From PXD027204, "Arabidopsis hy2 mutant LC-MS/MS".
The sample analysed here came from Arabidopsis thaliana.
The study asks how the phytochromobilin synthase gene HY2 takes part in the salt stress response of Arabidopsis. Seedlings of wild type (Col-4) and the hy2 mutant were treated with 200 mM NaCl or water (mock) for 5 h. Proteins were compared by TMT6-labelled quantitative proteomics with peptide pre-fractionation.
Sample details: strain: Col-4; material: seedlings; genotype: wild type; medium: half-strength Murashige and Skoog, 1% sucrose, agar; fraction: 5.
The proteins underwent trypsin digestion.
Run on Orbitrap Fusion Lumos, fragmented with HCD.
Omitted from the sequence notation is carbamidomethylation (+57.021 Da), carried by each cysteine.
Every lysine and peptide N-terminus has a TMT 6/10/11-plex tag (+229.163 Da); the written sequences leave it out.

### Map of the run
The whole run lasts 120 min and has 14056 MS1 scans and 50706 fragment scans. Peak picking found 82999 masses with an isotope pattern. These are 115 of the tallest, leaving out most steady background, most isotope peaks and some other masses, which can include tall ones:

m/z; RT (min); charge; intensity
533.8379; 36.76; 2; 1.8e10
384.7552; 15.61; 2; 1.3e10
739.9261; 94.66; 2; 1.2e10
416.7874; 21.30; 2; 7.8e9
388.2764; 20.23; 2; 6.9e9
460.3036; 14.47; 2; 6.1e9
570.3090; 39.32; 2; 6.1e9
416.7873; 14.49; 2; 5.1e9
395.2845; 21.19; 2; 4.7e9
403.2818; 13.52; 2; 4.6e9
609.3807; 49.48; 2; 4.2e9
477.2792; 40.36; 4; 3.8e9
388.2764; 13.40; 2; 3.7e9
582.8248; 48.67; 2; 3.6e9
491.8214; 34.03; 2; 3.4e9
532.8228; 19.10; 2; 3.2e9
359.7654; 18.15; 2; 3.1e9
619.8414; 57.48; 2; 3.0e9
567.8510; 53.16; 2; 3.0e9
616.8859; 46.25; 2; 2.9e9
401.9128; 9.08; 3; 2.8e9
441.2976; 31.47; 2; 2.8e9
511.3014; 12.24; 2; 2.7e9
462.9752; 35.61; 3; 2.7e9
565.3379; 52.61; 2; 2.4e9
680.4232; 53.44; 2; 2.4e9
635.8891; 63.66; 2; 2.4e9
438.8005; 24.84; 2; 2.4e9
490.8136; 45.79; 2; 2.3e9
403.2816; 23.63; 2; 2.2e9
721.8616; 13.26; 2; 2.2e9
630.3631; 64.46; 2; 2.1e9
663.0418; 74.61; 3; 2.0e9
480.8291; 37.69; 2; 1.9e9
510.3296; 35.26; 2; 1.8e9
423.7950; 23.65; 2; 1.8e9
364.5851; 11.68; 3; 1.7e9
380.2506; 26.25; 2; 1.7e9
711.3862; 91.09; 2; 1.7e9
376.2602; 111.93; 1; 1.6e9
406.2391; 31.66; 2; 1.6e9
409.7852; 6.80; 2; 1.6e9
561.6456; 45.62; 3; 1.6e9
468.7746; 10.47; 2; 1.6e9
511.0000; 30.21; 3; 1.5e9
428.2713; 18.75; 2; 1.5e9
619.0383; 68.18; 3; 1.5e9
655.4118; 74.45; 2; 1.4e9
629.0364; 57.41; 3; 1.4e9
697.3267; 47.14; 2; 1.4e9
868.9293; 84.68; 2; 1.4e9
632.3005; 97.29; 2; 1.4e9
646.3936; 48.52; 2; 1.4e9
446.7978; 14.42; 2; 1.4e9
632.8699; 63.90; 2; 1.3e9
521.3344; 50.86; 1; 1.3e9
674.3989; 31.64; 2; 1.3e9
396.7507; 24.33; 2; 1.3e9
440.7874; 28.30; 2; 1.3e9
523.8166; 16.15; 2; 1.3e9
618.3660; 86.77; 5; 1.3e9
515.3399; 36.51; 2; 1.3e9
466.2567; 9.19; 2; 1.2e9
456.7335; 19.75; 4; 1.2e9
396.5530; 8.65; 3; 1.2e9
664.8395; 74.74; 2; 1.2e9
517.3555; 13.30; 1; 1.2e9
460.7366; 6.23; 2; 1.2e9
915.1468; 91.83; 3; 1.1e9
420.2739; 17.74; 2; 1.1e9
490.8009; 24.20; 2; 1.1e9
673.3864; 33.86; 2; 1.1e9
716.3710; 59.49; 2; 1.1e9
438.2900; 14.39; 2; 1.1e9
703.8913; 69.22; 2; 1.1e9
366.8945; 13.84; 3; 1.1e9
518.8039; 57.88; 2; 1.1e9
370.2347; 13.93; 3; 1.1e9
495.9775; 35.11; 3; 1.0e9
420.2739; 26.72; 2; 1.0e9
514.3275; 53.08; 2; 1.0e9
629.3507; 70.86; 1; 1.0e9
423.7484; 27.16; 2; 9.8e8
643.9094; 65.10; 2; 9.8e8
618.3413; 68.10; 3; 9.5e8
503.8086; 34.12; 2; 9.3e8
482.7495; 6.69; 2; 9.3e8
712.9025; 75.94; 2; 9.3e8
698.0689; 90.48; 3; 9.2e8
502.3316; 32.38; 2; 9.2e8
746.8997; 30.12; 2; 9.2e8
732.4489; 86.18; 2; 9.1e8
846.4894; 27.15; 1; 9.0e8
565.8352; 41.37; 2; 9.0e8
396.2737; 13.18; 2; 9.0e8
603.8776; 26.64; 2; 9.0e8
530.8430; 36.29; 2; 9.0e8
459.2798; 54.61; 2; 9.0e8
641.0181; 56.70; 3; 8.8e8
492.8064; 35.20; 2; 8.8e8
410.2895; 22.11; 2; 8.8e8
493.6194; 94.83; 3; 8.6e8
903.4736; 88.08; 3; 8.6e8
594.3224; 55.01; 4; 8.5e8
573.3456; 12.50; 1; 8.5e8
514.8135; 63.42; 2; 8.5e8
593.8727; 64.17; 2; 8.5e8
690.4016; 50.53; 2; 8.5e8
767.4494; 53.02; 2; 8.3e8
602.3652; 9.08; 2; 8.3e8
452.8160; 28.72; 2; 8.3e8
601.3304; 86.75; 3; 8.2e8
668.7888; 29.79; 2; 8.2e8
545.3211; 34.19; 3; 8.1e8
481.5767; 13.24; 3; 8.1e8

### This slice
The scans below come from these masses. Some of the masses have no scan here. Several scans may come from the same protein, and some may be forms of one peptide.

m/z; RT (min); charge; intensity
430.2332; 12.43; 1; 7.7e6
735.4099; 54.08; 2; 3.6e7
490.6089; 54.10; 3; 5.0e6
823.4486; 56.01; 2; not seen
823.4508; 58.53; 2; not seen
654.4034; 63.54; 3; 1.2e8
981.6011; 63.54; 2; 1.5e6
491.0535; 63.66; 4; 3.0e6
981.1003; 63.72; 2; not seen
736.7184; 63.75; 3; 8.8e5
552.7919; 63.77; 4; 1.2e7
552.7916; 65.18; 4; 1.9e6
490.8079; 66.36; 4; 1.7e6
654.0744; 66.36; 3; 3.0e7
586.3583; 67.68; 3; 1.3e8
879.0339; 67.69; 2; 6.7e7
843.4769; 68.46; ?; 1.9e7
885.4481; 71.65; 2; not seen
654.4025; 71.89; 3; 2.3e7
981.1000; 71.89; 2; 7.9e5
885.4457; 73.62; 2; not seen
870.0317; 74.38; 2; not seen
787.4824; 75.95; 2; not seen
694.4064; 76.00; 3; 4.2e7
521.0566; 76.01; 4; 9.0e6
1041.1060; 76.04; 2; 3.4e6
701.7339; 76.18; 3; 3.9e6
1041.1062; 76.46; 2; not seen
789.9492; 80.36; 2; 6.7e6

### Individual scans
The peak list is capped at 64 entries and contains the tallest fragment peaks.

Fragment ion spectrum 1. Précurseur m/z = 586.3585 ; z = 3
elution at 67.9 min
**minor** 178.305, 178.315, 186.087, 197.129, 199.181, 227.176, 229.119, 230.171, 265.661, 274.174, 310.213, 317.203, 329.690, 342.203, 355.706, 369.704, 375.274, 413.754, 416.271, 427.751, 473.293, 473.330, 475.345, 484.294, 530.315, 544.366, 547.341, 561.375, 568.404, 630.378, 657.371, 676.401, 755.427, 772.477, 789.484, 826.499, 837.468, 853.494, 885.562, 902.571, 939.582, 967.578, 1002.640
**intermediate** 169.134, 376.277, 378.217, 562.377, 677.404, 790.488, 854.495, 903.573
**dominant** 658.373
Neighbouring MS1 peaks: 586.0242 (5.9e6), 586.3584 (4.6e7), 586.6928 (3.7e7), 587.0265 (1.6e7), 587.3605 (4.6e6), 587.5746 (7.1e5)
Putative IDs:
  SVGGQPVLIDSVK - 99%
From: Glutamate-1-semialdehyde 2,1-aminomutase 1, chloroplastic (GSA1, P42799)
Fragment ions: 376.277 [y1] | 475.345 [y2] | 562.377 [y3] | 677.404 [y4] | 790.488 [y5] | 903.573 [y6] | 1002.640 [y7] | 317.203 [b1] | 416.271 [b2] | 473.293 [b3] | 530.315 [b4] | 658.373 [b5] | 755.427 [b6] | 854.495 [b7] | 967.578 [b8] | 544.366 [y3-H2O] | 772.477 [y5-H2O] | 885.562 [y6-H2O] | 837.468 [b7-NH3] | 630.378 [a5] | 826.499 [a7] | 939.582 [a8] | 169.134 [internal-PV-CO] | 186.087 [internal-GQ] | 197.129 [internal-PV] | 199.181 [internal-LI-CO] | 227.176 [internal-LI] | 229.119 [internal-ID] | 310.213 [internal-PVL] | 342.203 [internal-LID] | 230.171 [whole tag]

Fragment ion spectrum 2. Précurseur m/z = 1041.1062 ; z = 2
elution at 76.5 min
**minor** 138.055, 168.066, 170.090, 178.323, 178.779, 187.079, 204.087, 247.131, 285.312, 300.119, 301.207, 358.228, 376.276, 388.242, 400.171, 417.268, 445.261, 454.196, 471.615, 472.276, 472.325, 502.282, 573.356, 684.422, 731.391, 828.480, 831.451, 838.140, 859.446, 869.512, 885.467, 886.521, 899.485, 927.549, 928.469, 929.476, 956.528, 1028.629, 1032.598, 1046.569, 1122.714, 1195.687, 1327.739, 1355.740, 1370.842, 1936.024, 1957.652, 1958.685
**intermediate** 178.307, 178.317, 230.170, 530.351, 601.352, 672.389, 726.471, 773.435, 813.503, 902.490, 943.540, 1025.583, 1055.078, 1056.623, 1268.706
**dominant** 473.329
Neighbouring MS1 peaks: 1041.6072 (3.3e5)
Putative IDs:
  AGSGVATLGLPDSPGVPK - 98%
From: Glutamate-1-semialdehyde 2,1-aminomutase 1, chloroplastic (GSA1, P42799) (or a close relative)
Fragment ions: 376.276 [y1] | 473.329 [y2] | 726.471 [y5] | 813.503 [y6] | 1025.583 [y8] | 1195.687 [y10] | 301.207 [b1] | 358.228 [b2] | 445.261 [b3] | 502.282 [b4] | 601.352 [b5] | 672.389 [b6] | 773.435 [b7] | 886.521 [b8] | 943.540 [b9] | 1056.623 [b10] | 1268.706 [b12] | 1355.740 [b13] | 417.268 [a3] | 573.356 [a5] | 1028.629 [a10] | 1327.739 [a13] | 1032.598 [p-NH3²⁺] | 300.119 [internal-PDS] | 454.196 [internal-PDSPG] | 230.170 [whole tag]

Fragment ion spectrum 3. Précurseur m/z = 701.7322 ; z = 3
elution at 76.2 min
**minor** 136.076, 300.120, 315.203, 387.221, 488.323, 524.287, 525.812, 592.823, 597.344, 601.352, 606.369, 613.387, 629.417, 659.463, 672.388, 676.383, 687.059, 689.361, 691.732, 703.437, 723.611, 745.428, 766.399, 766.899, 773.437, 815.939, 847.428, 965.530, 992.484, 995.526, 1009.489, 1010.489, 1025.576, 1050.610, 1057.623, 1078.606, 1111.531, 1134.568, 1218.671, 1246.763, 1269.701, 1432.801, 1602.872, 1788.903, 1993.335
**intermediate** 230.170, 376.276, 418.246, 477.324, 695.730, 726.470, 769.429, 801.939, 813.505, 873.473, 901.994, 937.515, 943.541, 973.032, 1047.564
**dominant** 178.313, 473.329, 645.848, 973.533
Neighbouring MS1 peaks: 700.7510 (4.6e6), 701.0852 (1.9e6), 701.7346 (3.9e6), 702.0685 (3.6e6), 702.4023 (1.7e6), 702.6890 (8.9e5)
Compared with scan 2, this peptide measures about 21.98 Da heavier. Shared peaks include scan 2's b5, b6, b7, b9, y1, y2, y5 and y6. Moved by the same mass: scan 2's y8 to 1047.564.
Putative IDs:
  AGSGVATLGLPDSPGVPK and a sodium ion in place of a proton (+21.982 Da), position not fixed by the fragments - 90%
From: Glutamate-1-semialdehyde 2,1-aminomutase 1, chloroplastic (GSA1, P42799) (or a close relative)
Fragment ions: 376.276 [y1] | 473.329 [y2] | 629.417 [y4] | 726.470 [y5] | 813.505 [y6] | 1047.564 [y8] | 524.287 [y8²⁺] | 901.994 [y17²⁺] | 601.352 [b5] | 672.388 [b6] | 773.437 [b7] | 943.541 [b9] | 695.730 [p-H2O³⁺] | 230.170 [whole tag]

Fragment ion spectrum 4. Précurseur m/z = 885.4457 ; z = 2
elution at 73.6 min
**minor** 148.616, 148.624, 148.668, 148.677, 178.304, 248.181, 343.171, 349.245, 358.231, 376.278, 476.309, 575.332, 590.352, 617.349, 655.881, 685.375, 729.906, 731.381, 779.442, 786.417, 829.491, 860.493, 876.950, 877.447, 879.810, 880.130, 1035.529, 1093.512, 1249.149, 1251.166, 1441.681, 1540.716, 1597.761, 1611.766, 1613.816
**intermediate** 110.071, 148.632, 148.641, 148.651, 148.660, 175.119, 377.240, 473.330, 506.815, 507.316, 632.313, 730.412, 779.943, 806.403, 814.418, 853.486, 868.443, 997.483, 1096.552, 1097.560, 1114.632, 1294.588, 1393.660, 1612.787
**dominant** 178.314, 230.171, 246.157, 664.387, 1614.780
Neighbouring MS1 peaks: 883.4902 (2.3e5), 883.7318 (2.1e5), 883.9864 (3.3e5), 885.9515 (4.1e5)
Putative IDs:
  FVNSGTEACMGVLR - 99%
From: Glutamate-1-semialdehyde 2,1-aminomutase 1, chloroplastic (GSA1, P42799) (or a close relative)
Fragment ions: 175.119 [y1] | 575.332 [y5] | 806.403 [y7] | 1093.512 [y10] | 1294.588 [y12] | 1393.660 [y13] | 377.240 [b1] | 476.309 [b2] | 590.352 [b3] | 1035.529 [b8] | 349.245 [a1] | 230.171 [whole tag]
Likely interfering peptide: NKPVDLSDMVVEHVQQNSR, charge 3, m/z 885.15; its peaks: 632.313 [y5] | 731.381 [y6] | 868.443 [y7] | 997.483 [y8] | 1096.552 [y9] | 1441.681 [y12]

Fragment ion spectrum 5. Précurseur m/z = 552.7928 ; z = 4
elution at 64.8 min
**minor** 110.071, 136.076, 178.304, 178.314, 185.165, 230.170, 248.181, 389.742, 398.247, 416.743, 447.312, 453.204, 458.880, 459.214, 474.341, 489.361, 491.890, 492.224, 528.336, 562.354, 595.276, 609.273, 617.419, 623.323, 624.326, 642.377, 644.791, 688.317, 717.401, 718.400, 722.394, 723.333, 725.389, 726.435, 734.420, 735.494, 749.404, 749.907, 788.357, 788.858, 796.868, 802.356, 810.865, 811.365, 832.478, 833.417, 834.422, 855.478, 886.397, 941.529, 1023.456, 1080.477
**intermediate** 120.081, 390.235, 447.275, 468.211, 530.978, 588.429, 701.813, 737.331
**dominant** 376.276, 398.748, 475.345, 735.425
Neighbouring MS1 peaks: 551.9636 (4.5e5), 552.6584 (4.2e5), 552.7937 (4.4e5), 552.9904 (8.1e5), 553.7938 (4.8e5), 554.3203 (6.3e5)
Putative IDs:
  FEGCYHGHANAFLVK - 99%
From: Glutamate-1-semialdehyde 2,1-aminomutase 1, chloroplastic (GSA1, P42799)
Fragment ions: 376.276 [y1] | 475.345 [y2] | 588.429 [y3] | 735.494 [y4] | 723.333 [b4] | 886.397 [b5] | 1023.456 [b6] | 1080.477 [b7] | 609.273 [b8²⁺] | 644.791 [b9²⁺] | 701.813 [b10²⁺] | 468.211 [b10³⁺] | 737.331 [b11²⁺] | 491.890 [b11³⁺] | 810.865 [b12²⁺] | 802.356 [b12-NH3²⁺] | 110.071 [H immonium] | 120.081 [F immonium] | 136.076 [Y immonium] | 230.170 [whole tag] | 492.224 [b11³⁺ iso1] | 811.365 [b12²⁺ iso1]

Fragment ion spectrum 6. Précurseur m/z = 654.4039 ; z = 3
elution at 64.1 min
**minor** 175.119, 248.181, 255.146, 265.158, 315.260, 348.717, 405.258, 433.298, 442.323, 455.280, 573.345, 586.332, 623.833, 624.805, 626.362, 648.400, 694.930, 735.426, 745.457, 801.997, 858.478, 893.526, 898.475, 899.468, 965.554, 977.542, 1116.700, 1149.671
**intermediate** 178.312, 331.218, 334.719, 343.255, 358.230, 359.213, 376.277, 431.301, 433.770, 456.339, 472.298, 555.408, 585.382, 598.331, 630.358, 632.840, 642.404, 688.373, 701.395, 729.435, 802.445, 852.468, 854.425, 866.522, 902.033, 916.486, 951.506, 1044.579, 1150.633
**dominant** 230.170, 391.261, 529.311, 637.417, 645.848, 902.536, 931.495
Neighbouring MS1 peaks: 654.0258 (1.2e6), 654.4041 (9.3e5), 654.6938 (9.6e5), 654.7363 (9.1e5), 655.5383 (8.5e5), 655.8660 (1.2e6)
Putative IDs:
  ELTN(+0.98)GILEAGKK - 98%
From: Glutamate-1-semialdehyde 2,1-aminomutase 1, chloroplastic (GSA1, P42799) (or a close relative)
Fragment ions: 376.277 [y1] | 431.301 [y4²⁺] | 637.417 [y8²⁺] | 694.930 [y9²⁺] | 745.457 [y10²⁺] | 801.997 [y11²⁺] | 359.213 [b1] | 472.298 [b2] | 573.345 [b3] | 688.373 [b4] | 858.478 [b6] | 331.218 [a1] | 648.400 [p-H2O³⁺] | 230.170 [whole tag]

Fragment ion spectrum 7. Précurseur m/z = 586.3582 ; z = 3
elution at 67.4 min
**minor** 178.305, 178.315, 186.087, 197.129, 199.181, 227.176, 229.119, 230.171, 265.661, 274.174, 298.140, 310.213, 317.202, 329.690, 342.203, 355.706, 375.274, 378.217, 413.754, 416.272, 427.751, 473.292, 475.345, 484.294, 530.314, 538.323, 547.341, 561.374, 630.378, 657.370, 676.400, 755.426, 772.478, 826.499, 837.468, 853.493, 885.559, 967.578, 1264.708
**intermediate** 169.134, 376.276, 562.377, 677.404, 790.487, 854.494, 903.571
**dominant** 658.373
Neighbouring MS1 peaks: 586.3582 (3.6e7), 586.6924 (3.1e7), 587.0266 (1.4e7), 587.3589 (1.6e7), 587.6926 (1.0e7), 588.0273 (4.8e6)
The same precursor as scan 1. The peaks in common include that scan's b7, b8, y1, y2, y3, y4, y5 and y6.
Putative IDs:
  SVGGQPVLIDSVK - 99%
From: Glutamate-1-semialdehyde 2,1-aminomutase 1, chloroplastic (GSA1, P42799)
Fragment ions: 376.276 [y1] | 475.345 [y2] | 562.377 [y3] | 677.404 [y4] | 790.487 [y5] | 903.571 [y6] | 317.202 [b1] | 416.272 [b2] | 473.292 [b3] | 530.314 [b4] | 658.373 [b5] | 755.426 [b6] | 854.494 [b7] | 967.578 [b8] | 772.478 [y5-H2O] | 885.559 [y6-H2O] | 837.468 [b7-NH3] | 1264.708 [b11-H2O] | 630.378 [a5] | 826.499 [a7] | 169.134 [internal-PV-CO] | 186.087 [internal-GQ] | 197.129 [internal-PV] | 199.181 [internal-LI-CO] | 227.176 [internal-LI] | 229.119 [internal-ID] | 310.213 [internal-PVL] | 342.203 [internal-LID] | 538.323 [internal-PVLID] | 230.171 [whole tag]

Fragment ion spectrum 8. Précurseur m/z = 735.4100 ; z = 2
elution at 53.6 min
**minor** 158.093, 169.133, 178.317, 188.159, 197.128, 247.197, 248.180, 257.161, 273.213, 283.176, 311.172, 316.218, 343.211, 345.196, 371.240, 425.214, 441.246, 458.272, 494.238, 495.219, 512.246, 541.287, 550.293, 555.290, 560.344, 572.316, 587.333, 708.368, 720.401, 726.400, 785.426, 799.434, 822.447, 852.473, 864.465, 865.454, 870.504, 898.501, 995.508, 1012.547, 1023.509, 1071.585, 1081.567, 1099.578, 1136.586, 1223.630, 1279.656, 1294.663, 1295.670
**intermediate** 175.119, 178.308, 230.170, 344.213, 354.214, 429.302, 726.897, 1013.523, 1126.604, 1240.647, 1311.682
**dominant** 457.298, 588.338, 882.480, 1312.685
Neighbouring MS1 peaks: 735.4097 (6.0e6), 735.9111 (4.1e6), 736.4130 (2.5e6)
Putative IDs:
  NLMPGGVNSPVR - 99%
From: Glutamate-1-semialdehyde 2,1-aminomutase 1, chloroplastic (GSA1, P42799) (or a close relative)
Fragment ions: 175.119 [y1] | 371.240 [y3] | 458.272 [y4] | 572.316 [y5] | 785.426 [y8] | 882.480 [y9] | 1013.523 [y10] | 1126.604 [y11] | 344.213 [b1] | 457.298 [b2] | 588.338 [b3] | 799.434 [b6] | 898.501 [b7] | 1012.547 [b8] | 1099.578 [b9] | 158.093 [y1-NH3] | 257.161 [y2-NH3] | 354.214 [y3-NH3] | 441.246 [y4-NH3] | 555.290 [y5-NH3] | 864.465 [y9-H2O] | 865.454 [y9-NH3] | 1081.567 [b9-H2O] | 316.218 [a1] | 429.302 [a2] | 560.344 [a3] | 870.504 [a7] | 1071.585 [a9] | 726.400 [p-H2O²⁺] | 726.897 [p-NH3²⁺] | 169.133 [internal-PV-CO] | 197.128 [internal-PV] | 311.172 [internal-PGGV] | 425.214 [internal-PGGVN] | 512.246 [internal-PGGVNS] | 230.170 [whole tag]

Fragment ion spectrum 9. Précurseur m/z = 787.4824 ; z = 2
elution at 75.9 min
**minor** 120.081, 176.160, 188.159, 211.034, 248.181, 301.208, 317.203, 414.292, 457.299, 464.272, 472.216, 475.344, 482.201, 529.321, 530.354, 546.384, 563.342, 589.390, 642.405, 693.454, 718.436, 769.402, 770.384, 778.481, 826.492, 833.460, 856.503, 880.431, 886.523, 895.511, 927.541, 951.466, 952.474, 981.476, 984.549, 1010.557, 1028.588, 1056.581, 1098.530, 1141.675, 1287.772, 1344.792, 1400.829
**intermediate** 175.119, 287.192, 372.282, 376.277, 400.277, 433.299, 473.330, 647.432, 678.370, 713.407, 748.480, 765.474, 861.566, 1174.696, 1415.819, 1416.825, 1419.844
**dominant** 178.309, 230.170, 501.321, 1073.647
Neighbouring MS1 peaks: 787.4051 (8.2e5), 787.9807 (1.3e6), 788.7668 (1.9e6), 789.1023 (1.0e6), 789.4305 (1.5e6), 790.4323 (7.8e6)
Putative IDs:
  GITPDLTTLGK - 99%
From: Glutamate-1-semialdehyde 2,1-aminomutase 1, chloroplastic (GSA1, P42799) (or a close relative)
Fragment ions: 376.277 [y1] | 433.299 [y2] | 546.384 [y3] | 647.432 [y4] | 748.480 [y5] | 861.566 [y6] | 1073.647 [y8] | 1174.696 [y9] | 1287.772 [y10] | 287.192 [b1] | 400.277 [b2] | 501.321 [b3] | 713.407 [b5] | 826.492 [b6] | 927.541 [b7] | 1028.588 [b8] | 1141.675 [b9] | 372.282 [a2] | 473.330 [a3] | 778.481 [p-H2O²⁺] | 230.170 [whole tag]

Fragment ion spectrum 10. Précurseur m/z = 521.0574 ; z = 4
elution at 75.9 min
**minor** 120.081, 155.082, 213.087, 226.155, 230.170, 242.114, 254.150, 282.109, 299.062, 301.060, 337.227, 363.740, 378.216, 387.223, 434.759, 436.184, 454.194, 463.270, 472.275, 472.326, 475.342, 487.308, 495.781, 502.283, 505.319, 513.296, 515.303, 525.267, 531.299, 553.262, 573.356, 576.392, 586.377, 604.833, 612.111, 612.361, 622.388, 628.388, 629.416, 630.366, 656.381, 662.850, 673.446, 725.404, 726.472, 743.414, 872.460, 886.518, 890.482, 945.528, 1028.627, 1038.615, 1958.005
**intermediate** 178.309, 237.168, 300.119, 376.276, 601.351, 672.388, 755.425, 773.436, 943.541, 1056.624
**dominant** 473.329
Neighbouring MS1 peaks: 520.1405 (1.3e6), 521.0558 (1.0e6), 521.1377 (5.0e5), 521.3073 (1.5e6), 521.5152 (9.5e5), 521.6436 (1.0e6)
The same neutral mass as scan 2, in a different charge state. Recurring here: scan 2's b6, b7, b8, b9, b10, y1, y2 and y5.
Putative IDs:
  AGSGVATLGLPDSPGVPK - 99%
From: Glutamate-1-semialdehyde 2,1-aminomutase 1, chloroplastic (GSA1, P42799) (or a close relative)
Fragment ions: 376.276 [y1] | 473.329 [y2] | 237.168 [y2²⁺] | 629.416 [y4] | 726.472 [y5] | 363.740 [y5²⁺] | 513.296 [y8²⁺] | 502.283 [b4] | 601.351 [b5] | 672.388 [b6] | 773.436 [b7] | 886.518 [b8] | 943.541 [b9] | 1056.624 [b10] | 755.425 [b7-H2O] | 1038.615 [b10-H2O] | 573.356 [a5] | 1028.627 [a10] | 155.082 [internal-PG] | 213.087 [internal-PD] | 242.114 [internal-SPG] | 254.150 [internal-PGV] | 282.109 [internal-PDS-H2O] | 300.119 [internal-PDS] | 454.194 [internal-PDSPG] | 553.262 [internal-PDSPGV] | 230.170 [whole tag]

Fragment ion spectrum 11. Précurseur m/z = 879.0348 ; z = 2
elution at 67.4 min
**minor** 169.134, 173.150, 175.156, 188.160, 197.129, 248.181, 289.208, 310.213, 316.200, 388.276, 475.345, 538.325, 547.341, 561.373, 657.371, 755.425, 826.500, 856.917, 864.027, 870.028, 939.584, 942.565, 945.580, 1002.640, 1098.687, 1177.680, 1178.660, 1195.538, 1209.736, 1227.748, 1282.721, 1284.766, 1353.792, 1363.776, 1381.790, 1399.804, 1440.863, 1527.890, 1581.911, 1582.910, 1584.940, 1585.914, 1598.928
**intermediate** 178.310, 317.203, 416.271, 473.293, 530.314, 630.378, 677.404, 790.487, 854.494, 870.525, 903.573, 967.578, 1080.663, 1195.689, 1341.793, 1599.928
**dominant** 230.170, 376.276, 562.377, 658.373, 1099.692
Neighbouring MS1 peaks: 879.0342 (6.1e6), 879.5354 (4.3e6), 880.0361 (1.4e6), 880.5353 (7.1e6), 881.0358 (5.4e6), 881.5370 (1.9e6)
The same neutral mass as scan 1, in a different charge state. The peaks in common include scan 1's b8, y1, y2, y3, y4, y5, y6 and y7.
Putative IDs:
  SVGGQPVLIDSVK - 99%
From: Glutamate-1-semialdehyde 2,1-aminomutase 1, chloroplastic (GSA1, P42799)
Fragment ions: 376.276 [y1] | 475.345 [y2] | 562.377 [y3] | 677.404 [y4] | 790.487 [y5] | 903.573 [y6] | 1002.640 [y7] | 1099.692 [y8] | 1227.748 [y9] | 1284.766 [y10] | 1341.793 [y11] | 1440.863 [y12] | 317.203 [b1] | 416.271 [b2] | 473.293 [b3] | 530.314 [b4] | 658.373 [b5] | 755.425 [b6] | 854.494 [b7] | 967.578 [b8] | 1080.663 [b9] | 1195.689 [b10] | 1282.721 [b11] | 1381.790 [b12] | 1209.736 [y9-H2O] | 1177.680 [b10-H2O] | 1178.660 [b10-NH3] | 1363.776 [b12-H2O] | 289.208 [a1] | 388.276 [a2] | 630.378 [a5] | 826.500 [a7] | 939.584 [a8] | 1353.792 [a12] | 870.028 [p-H2O²⁺] | 870.525 [p-NH3²⁺] | 169.134 [internal-PV-CO] | 197.129 [internal-PV] | 310.213 [internal-PVL] | 538.325 [internal-PVLID] | 230.170 [whole tag]

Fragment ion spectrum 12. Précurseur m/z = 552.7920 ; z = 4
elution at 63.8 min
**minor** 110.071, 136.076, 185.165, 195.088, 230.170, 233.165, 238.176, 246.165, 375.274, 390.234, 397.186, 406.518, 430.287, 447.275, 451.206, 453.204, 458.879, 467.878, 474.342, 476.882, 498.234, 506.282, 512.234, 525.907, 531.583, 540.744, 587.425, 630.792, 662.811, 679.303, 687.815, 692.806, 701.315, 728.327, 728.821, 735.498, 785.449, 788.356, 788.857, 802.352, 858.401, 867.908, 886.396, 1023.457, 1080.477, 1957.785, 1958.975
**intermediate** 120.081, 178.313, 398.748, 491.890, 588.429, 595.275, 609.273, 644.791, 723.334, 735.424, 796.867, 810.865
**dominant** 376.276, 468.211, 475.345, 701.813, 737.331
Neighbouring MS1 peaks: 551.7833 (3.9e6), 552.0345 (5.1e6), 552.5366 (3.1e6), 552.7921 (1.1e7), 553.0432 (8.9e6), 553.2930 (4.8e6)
Same precursor as scan 5. Recurring here: that scan's b10³⁺, b11²⁺, b11³⁺, b12²⁺, y1, y2, y3 and y4.
Putative IDs:
  FEGCYHGHANAFLVK - 99%
From: Glutamate-1-semialdehyde 2,1-aminomutase 1, chloroplastic (GSA1, P42799)
Fragment ions: 376.276 [y1] | 475.345 [y2] | 238.176 [y2²⁺] | 588.429 [y3] | 735.498 [y4] | 506.282 [b2] | 723.334 [b4] | 886.396 [b5] | 1023.457 [b6] | 512.234 [b6²⁺] | 1080.477 [b7] | 540.744 [b7²⁺] | 609.273 [b8²⁺] | 406.518 [b8³⁺] | 644.791 [b9²⁺] | 701.813 [b10²⁺] | 468.211 [b10³⁺] | 737.331 [b11²⁺] | 491.890 [b11³⁺] | 810.865 [b12²⁺] | 692.806 [b10-H2O²⁺] | 728.327 [b11-H2O²⁺] | 728.821 [b11-NH3²⁺] | 802.352 [b12-NH3²⁺] | 858.401 [b13-H2O²⁺] | 195.088 [internal-HG] | 110.071 [H immonium] | 120.081 [F immonium] | 136.076 [Y immonium] | 230.170 [whole tag]

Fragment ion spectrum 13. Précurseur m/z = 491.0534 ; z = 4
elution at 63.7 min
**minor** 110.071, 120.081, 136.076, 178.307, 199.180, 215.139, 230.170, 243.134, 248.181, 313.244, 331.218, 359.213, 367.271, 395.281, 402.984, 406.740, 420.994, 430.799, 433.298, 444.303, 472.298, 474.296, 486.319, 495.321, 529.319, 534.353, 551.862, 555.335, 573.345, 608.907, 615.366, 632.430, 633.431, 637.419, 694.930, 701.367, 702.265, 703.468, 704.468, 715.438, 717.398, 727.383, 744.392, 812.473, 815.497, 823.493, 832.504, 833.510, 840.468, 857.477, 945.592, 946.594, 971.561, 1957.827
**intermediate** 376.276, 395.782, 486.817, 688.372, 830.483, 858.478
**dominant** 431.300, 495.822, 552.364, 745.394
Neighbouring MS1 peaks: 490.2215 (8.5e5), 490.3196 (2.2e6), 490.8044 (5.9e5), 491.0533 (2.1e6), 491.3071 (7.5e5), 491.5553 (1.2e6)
Same neutral mass as scan 6, in a different charge state and at about the same time. Recurring here: scan 6's b2, b3, b4, b6, y1, y4²⁺, y8²⁺ and y9²⁺.
Putative IDs:
  ELTN(+0.98)GILEAGKK - 99%
From: Glutamate-1-semialdehyde 2,1-aminomutase 1, chloroplastic (GSA1, P42799) (or a close relative)
Fragment ions: 376.276 [y1] | 367.271 [y2²⁺] | 395.782 [y3²⁺] | 431.300 [y4²⁺] | 495.822 [y5²⁺] | 552.364 [y6²⁺] | 608.907 [y7²⁺] | 637.419 [y8²⁺] | 694.930 [y9²⁺] | 359.213 [b1] | 472.298 [b2] | 573.345 [b3] | 688.372 [b4] | 745.394 [b5] | 858.478 [b6] | 971.561 [b7] | 486.817 [y5-H2O²⁺] | 555.335 [b3-H2O] | 727.383 [b5-H2O] | 840.468 [b6-H2O] | 331.218 [a1] | 444.303 [a2] | 717.398 [a5] | 830.483 [a6] | 215.139 [internal-LT] | 243.134 [internal-LE] | 615.366 [internal-EAGK] | 230.170 [whole tag]

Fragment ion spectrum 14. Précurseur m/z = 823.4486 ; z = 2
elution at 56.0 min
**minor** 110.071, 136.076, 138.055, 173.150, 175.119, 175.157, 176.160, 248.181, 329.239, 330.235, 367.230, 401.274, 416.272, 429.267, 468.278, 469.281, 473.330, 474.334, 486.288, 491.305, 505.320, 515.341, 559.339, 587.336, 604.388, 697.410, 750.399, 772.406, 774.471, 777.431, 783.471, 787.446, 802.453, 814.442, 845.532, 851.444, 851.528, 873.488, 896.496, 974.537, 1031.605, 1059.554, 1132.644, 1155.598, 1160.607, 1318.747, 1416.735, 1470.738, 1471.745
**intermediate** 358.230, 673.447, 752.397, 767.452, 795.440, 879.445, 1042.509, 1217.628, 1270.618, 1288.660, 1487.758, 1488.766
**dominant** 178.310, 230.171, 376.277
Putative IDs:
  QAGTYEYLDK - 99%
From: Glutamate-1-semialdehyde 2,1-aminomutase 1, chloroplastic (GSA1, P42799)
Fragment ions: 376.277 [y1] | 491.305 [y2] | 604.388 [y3] | 767.452 [y4] | 896.496 [y5] | 1059.554 [y6] | 1160.607 [y7] | 1217.628 [y8] | 1288.660 [y9] | 358.230 [b1] | 429.267 [b2] | 486.288 [b3] | 587.336 [b4] | 750.399 [b5] | 879.445 [b6] | 1042.509 [b7] | 1155.598 [b8] | 1270.618 [b9] | 468.278 [b3-H2O] | 330.235 [a1] | 401.274 [a2] | 559.339 [a4] | 851.444 [a6] | 814.442 [p-H2O²⁺] | 136.076 [Y immonium] | 230.171 [whole tag]

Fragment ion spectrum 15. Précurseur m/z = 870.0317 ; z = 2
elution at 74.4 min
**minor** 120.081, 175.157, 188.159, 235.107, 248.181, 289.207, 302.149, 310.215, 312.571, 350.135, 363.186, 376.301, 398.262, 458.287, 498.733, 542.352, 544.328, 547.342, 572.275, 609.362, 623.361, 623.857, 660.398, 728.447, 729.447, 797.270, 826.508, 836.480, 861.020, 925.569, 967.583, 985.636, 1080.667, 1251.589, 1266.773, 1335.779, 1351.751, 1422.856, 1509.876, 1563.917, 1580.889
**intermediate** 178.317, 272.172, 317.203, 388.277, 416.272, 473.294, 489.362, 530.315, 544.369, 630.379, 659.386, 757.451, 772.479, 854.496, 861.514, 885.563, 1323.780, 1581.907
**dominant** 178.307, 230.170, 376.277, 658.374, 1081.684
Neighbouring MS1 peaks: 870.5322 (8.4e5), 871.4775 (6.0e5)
Against scan 7, the neutral mass is about 18.00 Da lighter. Recurring here: that scan's b1, b2, b3, b4, b5, b7, b8 and y1. Moved by the same mass: scan 7's y3 to 544.369, y5 to 772.479, y6 to 885.563.
Putative IDs:
  SVGGQPVLIDS(-18.01)VK - 85%
  other - 15%
From: Glutamate-1-semialdehyde 2,1-aminomutase 1, chloroplastic (GSA1, P42799)
Fragment ions: 376.277 [y1] | 544.369 [y3] | 772.479 [y5] | 885.563 [y6] | 1081.684 [y8] | 1266.773 [y10] | 1323.780 [y11] | 1422.856 [y12] | 317.203 [b1] | 416.272 [b2] | 473.294 [b3] | 530.315 [b4] | 658.374 [b5] | 854.496 [b7] | 967.583 [b8] | 1080.667 [b9] | 398.262 [b2-H2O] | 836.480 [b7-H2O] | 289.207 [a1] | 388.277 [a2] | 630.379 [a5] | 861.020 [p-H2O²⁺] | 861.514 [p-NH3²⁺] | 310.215 [internal-PVL] | 230.170 [whole tag]

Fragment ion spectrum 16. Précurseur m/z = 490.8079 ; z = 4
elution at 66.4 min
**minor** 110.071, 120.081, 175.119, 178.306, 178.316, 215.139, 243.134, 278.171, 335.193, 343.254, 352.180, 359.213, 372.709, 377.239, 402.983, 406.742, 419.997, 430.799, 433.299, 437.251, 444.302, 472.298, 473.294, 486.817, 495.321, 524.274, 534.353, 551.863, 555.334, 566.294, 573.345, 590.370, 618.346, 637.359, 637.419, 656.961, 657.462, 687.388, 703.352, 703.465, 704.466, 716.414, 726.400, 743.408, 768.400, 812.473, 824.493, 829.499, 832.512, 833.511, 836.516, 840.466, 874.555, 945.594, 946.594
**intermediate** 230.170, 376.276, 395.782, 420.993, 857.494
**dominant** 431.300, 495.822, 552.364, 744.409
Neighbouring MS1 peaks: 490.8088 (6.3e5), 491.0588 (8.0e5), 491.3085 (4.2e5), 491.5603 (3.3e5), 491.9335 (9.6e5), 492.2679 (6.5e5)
Relative to scan 13, the neutral mass is about 0.98 Da lighter. The peaks in common include that scan's b2, b3, y1, y3²⁺, y4²⁺, y5²⁺, y6²⁺ and y8²⁺. Moved by the same mass: that scan's b4 to 687.388, b5 to 744.409, b6 to 857.494.
Putative IDs:
  ELTNGILEAGKK - 99%
From: Glutamate-1-semialdehyde 2,1-aminomutase 1, chloroplastic (GSA1, P42799) (or a close relative)
Fragment ions: 376.276 [y1] | 395.782 [y3²⁺] | 431.300 [y4²⁺] | 495.822 [y5²⁺] | 552.364 [y6²⁺] | 637.419 [y8²⁺] | 359.213 [b1] | 472.298 [b2] | 573.345 [b3] | 687.388 [b4] | 744.409 [b5] | 857.494 [b6] | 486.817 [y5-H2O²⁺] | 555.334 [b3-H2O] | 726.400 [b5-H2O] | 840.466 [b6-NH3] | 444.302 [a2] | 716.414 [a5] | 829.499 [a6] | 215.139 [internal-LT] | 243.134 [internal-LE] | 230.170 [whole tag]

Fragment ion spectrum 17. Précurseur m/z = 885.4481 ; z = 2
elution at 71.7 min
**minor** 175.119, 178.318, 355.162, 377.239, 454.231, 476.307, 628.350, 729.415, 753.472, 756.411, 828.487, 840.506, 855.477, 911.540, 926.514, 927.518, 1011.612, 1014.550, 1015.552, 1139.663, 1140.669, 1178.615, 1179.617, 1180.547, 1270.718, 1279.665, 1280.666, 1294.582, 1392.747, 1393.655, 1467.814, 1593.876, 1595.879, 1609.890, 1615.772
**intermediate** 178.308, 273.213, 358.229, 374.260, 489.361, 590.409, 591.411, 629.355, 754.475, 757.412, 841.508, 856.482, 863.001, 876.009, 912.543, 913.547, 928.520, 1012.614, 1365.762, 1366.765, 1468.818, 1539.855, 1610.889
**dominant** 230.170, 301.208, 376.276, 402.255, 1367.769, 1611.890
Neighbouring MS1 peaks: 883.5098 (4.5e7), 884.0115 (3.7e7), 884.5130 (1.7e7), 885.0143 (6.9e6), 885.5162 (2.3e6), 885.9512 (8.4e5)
The same precursor as scan 4, but 2 min earlier. The peaks in common include that scan's b1, b2, y1, y12 and y13.
Putative IDs:
  FVNSGTEACMGVLR - 90%
From: Glutamate-1-semialdehyde 2,1-aminomutase 1, chloroplastic (GSA1, P42799) (or a close relative)
Fragment ions: 175.119 [y1] | 1180.547 [y11] | 1294.582 [y12] | 1393.655 [y13] | 377.239 [b1] | 476.307 [b2] | 230.170 [whole tag]

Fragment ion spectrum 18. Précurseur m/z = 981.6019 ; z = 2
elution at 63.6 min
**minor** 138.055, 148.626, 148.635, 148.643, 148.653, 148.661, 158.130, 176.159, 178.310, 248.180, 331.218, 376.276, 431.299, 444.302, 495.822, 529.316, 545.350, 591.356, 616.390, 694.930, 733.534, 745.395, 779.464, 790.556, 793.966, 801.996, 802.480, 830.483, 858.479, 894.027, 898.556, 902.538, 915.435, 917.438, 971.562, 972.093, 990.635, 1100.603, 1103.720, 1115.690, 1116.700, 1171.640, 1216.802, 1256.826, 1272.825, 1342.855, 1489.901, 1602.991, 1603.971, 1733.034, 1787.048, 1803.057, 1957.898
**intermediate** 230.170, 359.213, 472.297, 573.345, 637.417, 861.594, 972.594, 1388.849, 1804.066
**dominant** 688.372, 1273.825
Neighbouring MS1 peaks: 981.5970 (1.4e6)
Putative IDs:
  ELTN(+0.98)GILEAGKK via the M+1 peak - 90%
From: Glutamate-1-semialdehyde 2,1-aminomutase 1, chloroplastic (GSA1, P42799) (or a close relative)
Fragment ions: 376.276 [y1] | 733.534 [y2] | 790.556 [y3] | 861.594 [y4] | 990.635 [y5] | 1103.720 [y6] | 1216.802 [y7] | 1273.825 [y8] | 637.417 [y8²⁺] | 1388.849 [y9] | 694.930 [y9²⁺] | 1489.901 [y10] | 1602.991 [y11] | 801.996 [y11²⁺] | 359.213 [b1] | 472.297 [b2] | 573.345 [b3] | 688.372 [b4] | 745.395 [b5] | 858.479 [b6] | 971.562 [b7] | 1100.603 [b8] | 1171.640 [b9] | 331.218 [a1] | 444.302 [a2] | 545.350 [a3] | 830.483 [a6] | 972.093 [p-H2O²⁺] | 972.594 [p-NH3²⁺] | 230.170 [whole tag]

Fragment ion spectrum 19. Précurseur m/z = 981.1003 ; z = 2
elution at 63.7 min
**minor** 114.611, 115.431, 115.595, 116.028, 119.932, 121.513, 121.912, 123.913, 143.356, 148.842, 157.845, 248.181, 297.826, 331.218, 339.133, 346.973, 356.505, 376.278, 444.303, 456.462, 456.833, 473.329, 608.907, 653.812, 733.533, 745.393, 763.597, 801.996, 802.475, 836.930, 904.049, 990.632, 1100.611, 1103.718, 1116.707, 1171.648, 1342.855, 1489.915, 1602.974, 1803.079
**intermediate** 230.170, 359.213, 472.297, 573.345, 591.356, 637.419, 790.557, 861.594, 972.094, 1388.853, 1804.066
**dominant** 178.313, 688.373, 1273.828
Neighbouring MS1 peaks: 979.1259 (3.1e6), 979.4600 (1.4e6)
The same neutral mass as scan 13, in a different charge state and at about the same time. Recurring here: that scan's b1, b2, b3, b4, b5, y1, y7²⁺ and y8²⁺.
Putative IDs:
  ELTN(+0.98)GILEAGKK - 99%
From: Glutamate-1-semialdehyde 2,1-aminomutase 1, chloroplastic (GSA1, P42799) (or a close relative)
Fragment ions: 376.278 [y1] | 733.533 [y2] | 790.557 [y3] | 861.594 [y4] | 990.632 [y5] | 1103.718 [y6] | 608.907 [y7²⁺] | 1273.828 [y8] | 637.419 [y8²⁺] | 1388.853 [y9] | 1489.915 [y10] | 1602.974 [y11] | 801.996 [y11²⁺] | 359.213 [b1] | 472.297 [b2] | 573.345 [b3] | 688.373 [b4] | 745.393 [b5] | 1100.611 [b8] | 1171.648 [b9] | 331.218 [a1] | 444.303 [a2] | 972.094 [p-H2O²⁺] | 230.170 [whole tag]

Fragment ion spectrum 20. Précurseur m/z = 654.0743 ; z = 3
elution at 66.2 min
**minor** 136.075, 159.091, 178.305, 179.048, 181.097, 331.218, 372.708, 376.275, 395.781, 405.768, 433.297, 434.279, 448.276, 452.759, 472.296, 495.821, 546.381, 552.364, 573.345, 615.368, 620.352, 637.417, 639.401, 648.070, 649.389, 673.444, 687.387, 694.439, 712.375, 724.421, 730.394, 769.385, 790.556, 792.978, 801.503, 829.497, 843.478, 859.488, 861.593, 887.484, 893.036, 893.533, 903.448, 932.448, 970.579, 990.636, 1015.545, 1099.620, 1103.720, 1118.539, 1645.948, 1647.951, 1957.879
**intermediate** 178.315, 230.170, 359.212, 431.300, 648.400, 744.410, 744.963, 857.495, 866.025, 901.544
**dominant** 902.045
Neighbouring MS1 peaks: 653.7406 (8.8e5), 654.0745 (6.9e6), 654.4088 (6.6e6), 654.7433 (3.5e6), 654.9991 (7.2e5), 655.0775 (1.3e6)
The same neutral mass as scan 16, at another charge and at about the same time. Shared peaks include that scan's b5, b6, y1, y3²⁺, y4²⁺, y5²⁺, y6²⁺ and y8²⁺.
Putative IDs:
  ELTNGILEAGKK - 99%
From: Glutamate-1-semialdehyde 2,1-aminomutase 1, chloroplastic (GSA1, P42799) (or a close relative)
Fragment ions: 376.275 [y1] | 790.556 [y3] | 395.781 [y3²⁺] | 861.593 [y4] | 431.300 [y4²⁺] | 990.636 [y5] | 495.821 [y5²⁺] | 1103.720 [y6] | 552.364 [y6²⁺] | 637.417 [y8²⁺] | 694.439 [y9²⁺] | 744.963 [y10²⁺] | 801.503 [y11²⁺] | 359.212 [b1] | 472.296 [b2] | 573.345 [b3] | 687.387 [b4] | 744.410 [b5] | 857.495 [b6] | 970.579 [b7] | 1099.620 [b8] | 792.978 [b11²⁺] | 331.218 [a1] | 829.497 [a6] | 648.070 [p-H2O³⁺] | 648.400 [p-NH3³⁺] | 615.368 [internal-EAGK] | 230.170 [whole tag]

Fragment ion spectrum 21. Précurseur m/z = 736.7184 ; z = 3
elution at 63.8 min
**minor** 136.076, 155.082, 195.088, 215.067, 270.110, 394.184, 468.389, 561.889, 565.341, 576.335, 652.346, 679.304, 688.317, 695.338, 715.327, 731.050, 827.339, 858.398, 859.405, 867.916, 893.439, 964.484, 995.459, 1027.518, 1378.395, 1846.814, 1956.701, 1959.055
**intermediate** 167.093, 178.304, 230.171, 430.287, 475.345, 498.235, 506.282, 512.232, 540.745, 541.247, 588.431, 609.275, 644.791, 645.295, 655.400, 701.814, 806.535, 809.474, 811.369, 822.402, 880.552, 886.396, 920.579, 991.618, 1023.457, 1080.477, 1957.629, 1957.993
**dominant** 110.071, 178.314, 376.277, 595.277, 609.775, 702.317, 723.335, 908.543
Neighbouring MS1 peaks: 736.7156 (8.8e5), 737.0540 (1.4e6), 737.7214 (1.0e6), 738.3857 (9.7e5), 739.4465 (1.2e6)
Same neutral mass as scan 12, in a different charge state and at about the same time. Shared peaks include that scan's b7, b7²⁺, b8²⁺, b9²⁺, b10²⁺, y1, y2 and y3.
Putative IDs:
  FEGCYHGHANAFLVK - 99%
From: Glutamate-1-semialdehyde 2,1-aminomutase 1, chloroplastic (GSA1, P42799)
Fragment ions: 376.277 [y1] | 475.345 [y2] | 588.431 [y3] | 806.535 [y5] | 920.579 [y6] | 991.618 [y7] | 506.282 [b2] | 723.335 [b4] | 886.396 [b5] | 1023.457 [b6] | 512.232 [b6²⁺] | 1080.477 [b7] | 540.745 [b7²⁺] | 609.275 [b8²⁺] | 644.791 [b9²⁺] | 701.814 [b10²⁺] | 858.398 [b13-H2O²⁺] | 695.338 [a4] | 995.459 [a6] | 731.050 [p-NH3³⁺] | 394.184 [internal-HANA] | 110.071 [H immonium] | 136.076 [Y immonium] | 230.171 [whole tag] | 541.247 [b7²⁺ iso1] | 645.295 [b9²⁺ iso1] | 702.317 [b10²⁺ iso1]

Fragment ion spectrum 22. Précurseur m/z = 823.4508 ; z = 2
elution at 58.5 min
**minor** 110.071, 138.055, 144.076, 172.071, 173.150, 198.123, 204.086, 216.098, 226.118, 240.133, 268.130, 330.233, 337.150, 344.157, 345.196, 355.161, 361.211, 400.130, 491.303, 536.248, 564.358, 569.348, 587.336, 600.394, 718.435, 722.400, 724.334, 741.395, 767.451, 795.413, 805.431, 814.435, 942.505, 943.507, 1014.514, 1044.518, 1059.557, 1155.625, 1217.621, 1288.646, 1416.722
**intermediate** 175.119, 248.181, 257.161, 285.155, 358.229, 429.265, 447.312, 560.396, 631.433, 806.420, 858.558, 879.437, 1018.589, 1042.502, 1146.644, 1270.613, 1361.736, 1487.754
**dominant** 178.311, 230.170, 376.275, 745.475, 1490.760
The same precursor as scan 14, but 3 min later. The peaks in common include that scan's b7, b9, y1, y2, y4, y6, y8 and y9.
Putative IDs:
  QAGTYEYLDK - 99%
From: Glutamate-1-semialdehyde 2,1-aminomutase 1, chloroplastic (GSA1, P42799)
Fragment ions: 376.275 [y1] | 491.303 [y2] | 767.451 [y4] | 1059.557 [y6] | 1217.621 [y8] | 1288.646 [y9] | 358.229 [b1] | 429.265 [b2] | 587.336 [b4] | 879.437 [b6] | 1042.502 [b7] | 1270.613 [b9] | 330.233 [a1] | 1014.514 [a7] | 814.435 [p-H2O²⁺] | 230.170 [whole tag]

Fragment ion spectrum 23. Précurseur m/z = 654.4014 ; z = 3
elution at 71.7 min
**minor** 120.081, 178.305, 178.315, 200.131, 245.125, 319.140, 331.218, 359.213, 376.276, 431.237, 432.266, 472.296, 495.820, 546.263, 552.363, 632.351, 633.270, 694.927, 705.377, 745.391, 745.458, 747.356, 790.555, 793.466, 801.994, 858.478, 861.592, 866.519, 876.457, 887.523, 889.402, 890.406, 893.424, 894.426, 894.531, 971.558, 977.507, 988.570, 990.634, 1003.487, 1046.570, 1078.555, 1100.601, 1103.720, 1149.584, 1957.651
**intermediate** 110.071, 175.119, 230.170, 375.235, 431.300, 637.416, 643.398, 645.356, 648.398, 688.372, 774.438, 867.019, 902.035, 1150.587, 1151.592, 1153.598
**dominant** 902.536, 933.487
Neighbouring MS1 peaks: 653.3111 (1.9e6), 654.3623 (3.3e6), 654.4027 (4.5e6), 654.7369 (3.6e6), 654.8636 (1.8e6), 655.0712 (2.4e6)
Same neutral mass as scan 13, in a different charge state, but 8 min later. Recurring here: that scan's b6, b7, y1, y4²⁺, y5²⁺, y6²⁺, y8²⁺ and y9²⁺.
Putative IDs:
  ELTN(+0.98)GILEAGKK - 99%
From: Glutamate-1-semialdehyde 2,1-aminomutase 1, chloroplastic (GSA1, P42799) (or a close relative)
Fragment ions: 376.276 [y1] | 790.555 [y3] | 861.592 [y4] | 431.300 [y4²⁺] | 990.634 [y5] | 495.820 [y5²⁺] | 1103.720 [y6] | 552.363 [y6²⁺] | 637.416 [y8²⁺] | 694.927 [y9²⁺] | 745.458 [y10²⁺] | 801.994 [y11²⁺] | 359.213 [b1] | 472.296 [b2] | 688.372 [b4] | 745.391 [b5] | 858.478 [b6] | 971.558 [b7] | 1100.601 [b8] | 793.466 [b11²⁺] | 331.218 [a1] | 648.398 [p-H2O³⁺] | 230.170 [whole tag]

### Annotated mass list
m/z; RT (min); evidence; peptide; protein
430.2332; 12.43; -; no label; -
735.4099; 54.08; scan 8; NLMPGGVNSPVR; GSA1 (or a close relative)
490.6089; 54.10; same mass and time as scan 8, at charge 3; NLMPGGVNSPVR; GSA1 (or a close relative)
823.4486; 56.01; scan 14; QAGTYEYLDK; GSA1
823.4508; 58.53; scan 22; QAGTYEYLDK; GSA1
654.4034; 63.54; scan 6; ELTN(+0.98)GILEAGKK; GSA1 (or a close relative)
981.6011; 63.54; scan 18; ELTN(+0.98)GILEAGKK via the M+1 peak; GSA1 (or a close relative)
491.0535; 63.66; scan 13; ELTN(+0.98)GILEAGKK; GSA1 (or a close relative)
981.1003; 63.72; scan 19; ELTN(+0.98)GILEAGKK; GSA1 (or a close relative)
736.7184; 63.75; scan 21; FEGCYHGHANAFLVK; GSA1
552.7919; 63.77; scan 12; FEGCYHGHANAFLVK; GSA1
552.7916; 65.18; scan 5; FEGCYHGHANAFLVK; GSA1
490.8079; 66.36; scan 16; ELTNGILEAGKK; GSA1 (or a close relative)
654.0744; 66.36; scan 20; ELTNGILEAGKK; GSA1 (or a close relative)
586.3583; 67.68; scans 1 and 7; SVGGQPVLIDSVK; GSA1
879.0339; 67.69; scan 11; SVGGQPVLIDSVK; GSA1
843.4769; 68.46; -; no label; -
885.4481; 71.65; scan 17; FVNSGTEACMGVLR; GSA1 (or a close relative)
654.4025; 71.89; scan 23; ELTN(+0.98)GILEAGKK; GSA1 (or a close relative)
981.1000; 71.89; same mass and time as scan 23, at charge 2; ELTN(+0.98)GILEAGKK; GSA1 (or a close relative)
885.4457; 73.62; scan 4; FVNSGTEACMGVLR; GSA1 (or a close relative)
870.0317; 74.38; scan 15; SVGGQPVLIDS(-18.01)VK; GSA1
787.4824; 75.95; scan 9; GITPDLTTLGK; GSA1 (or a close relative)
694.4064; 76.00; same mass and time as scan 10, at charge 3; AGSGVATLGLPDSPGVPK; GSA1 (or a close relative)
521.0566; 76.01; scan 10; AGSGVATLGLPDSPGVPK; GSA1 (or a close relative)
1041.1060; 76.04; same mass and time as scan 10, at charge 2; AGSGVATLGLPDSPGVPK; GSA1 (or a close relative)
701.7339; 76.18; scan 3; AGSGVATLGLPDSPGVPK and a sodium ion in place of a proton (+21.982 Da), position not fixed by the fragments; GSA1 (or a close relative)
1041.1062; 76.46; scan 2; AGSGVATLGLPDSPGVPK; GSA1 (or a close relative)
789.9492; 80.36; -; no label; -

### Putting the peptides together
- Scans 1, 2, 3, 4, 5, 6, 7, 8, 9, 10, 11, 12, 13, 14, 15, 16, 17, 18, 19, 20, 21, 22 and 23: 8 peptides of Glutamate-1-semialdehyde 2,1-aminomutase 1, chloroplastic (GSA1, P42799). These scans cover residues 62-73, 77-89, 160-173, 187-219, 304-314, 366-375 and 379-390 of its 474 residues. 5 of the peptides could also come from a close relative.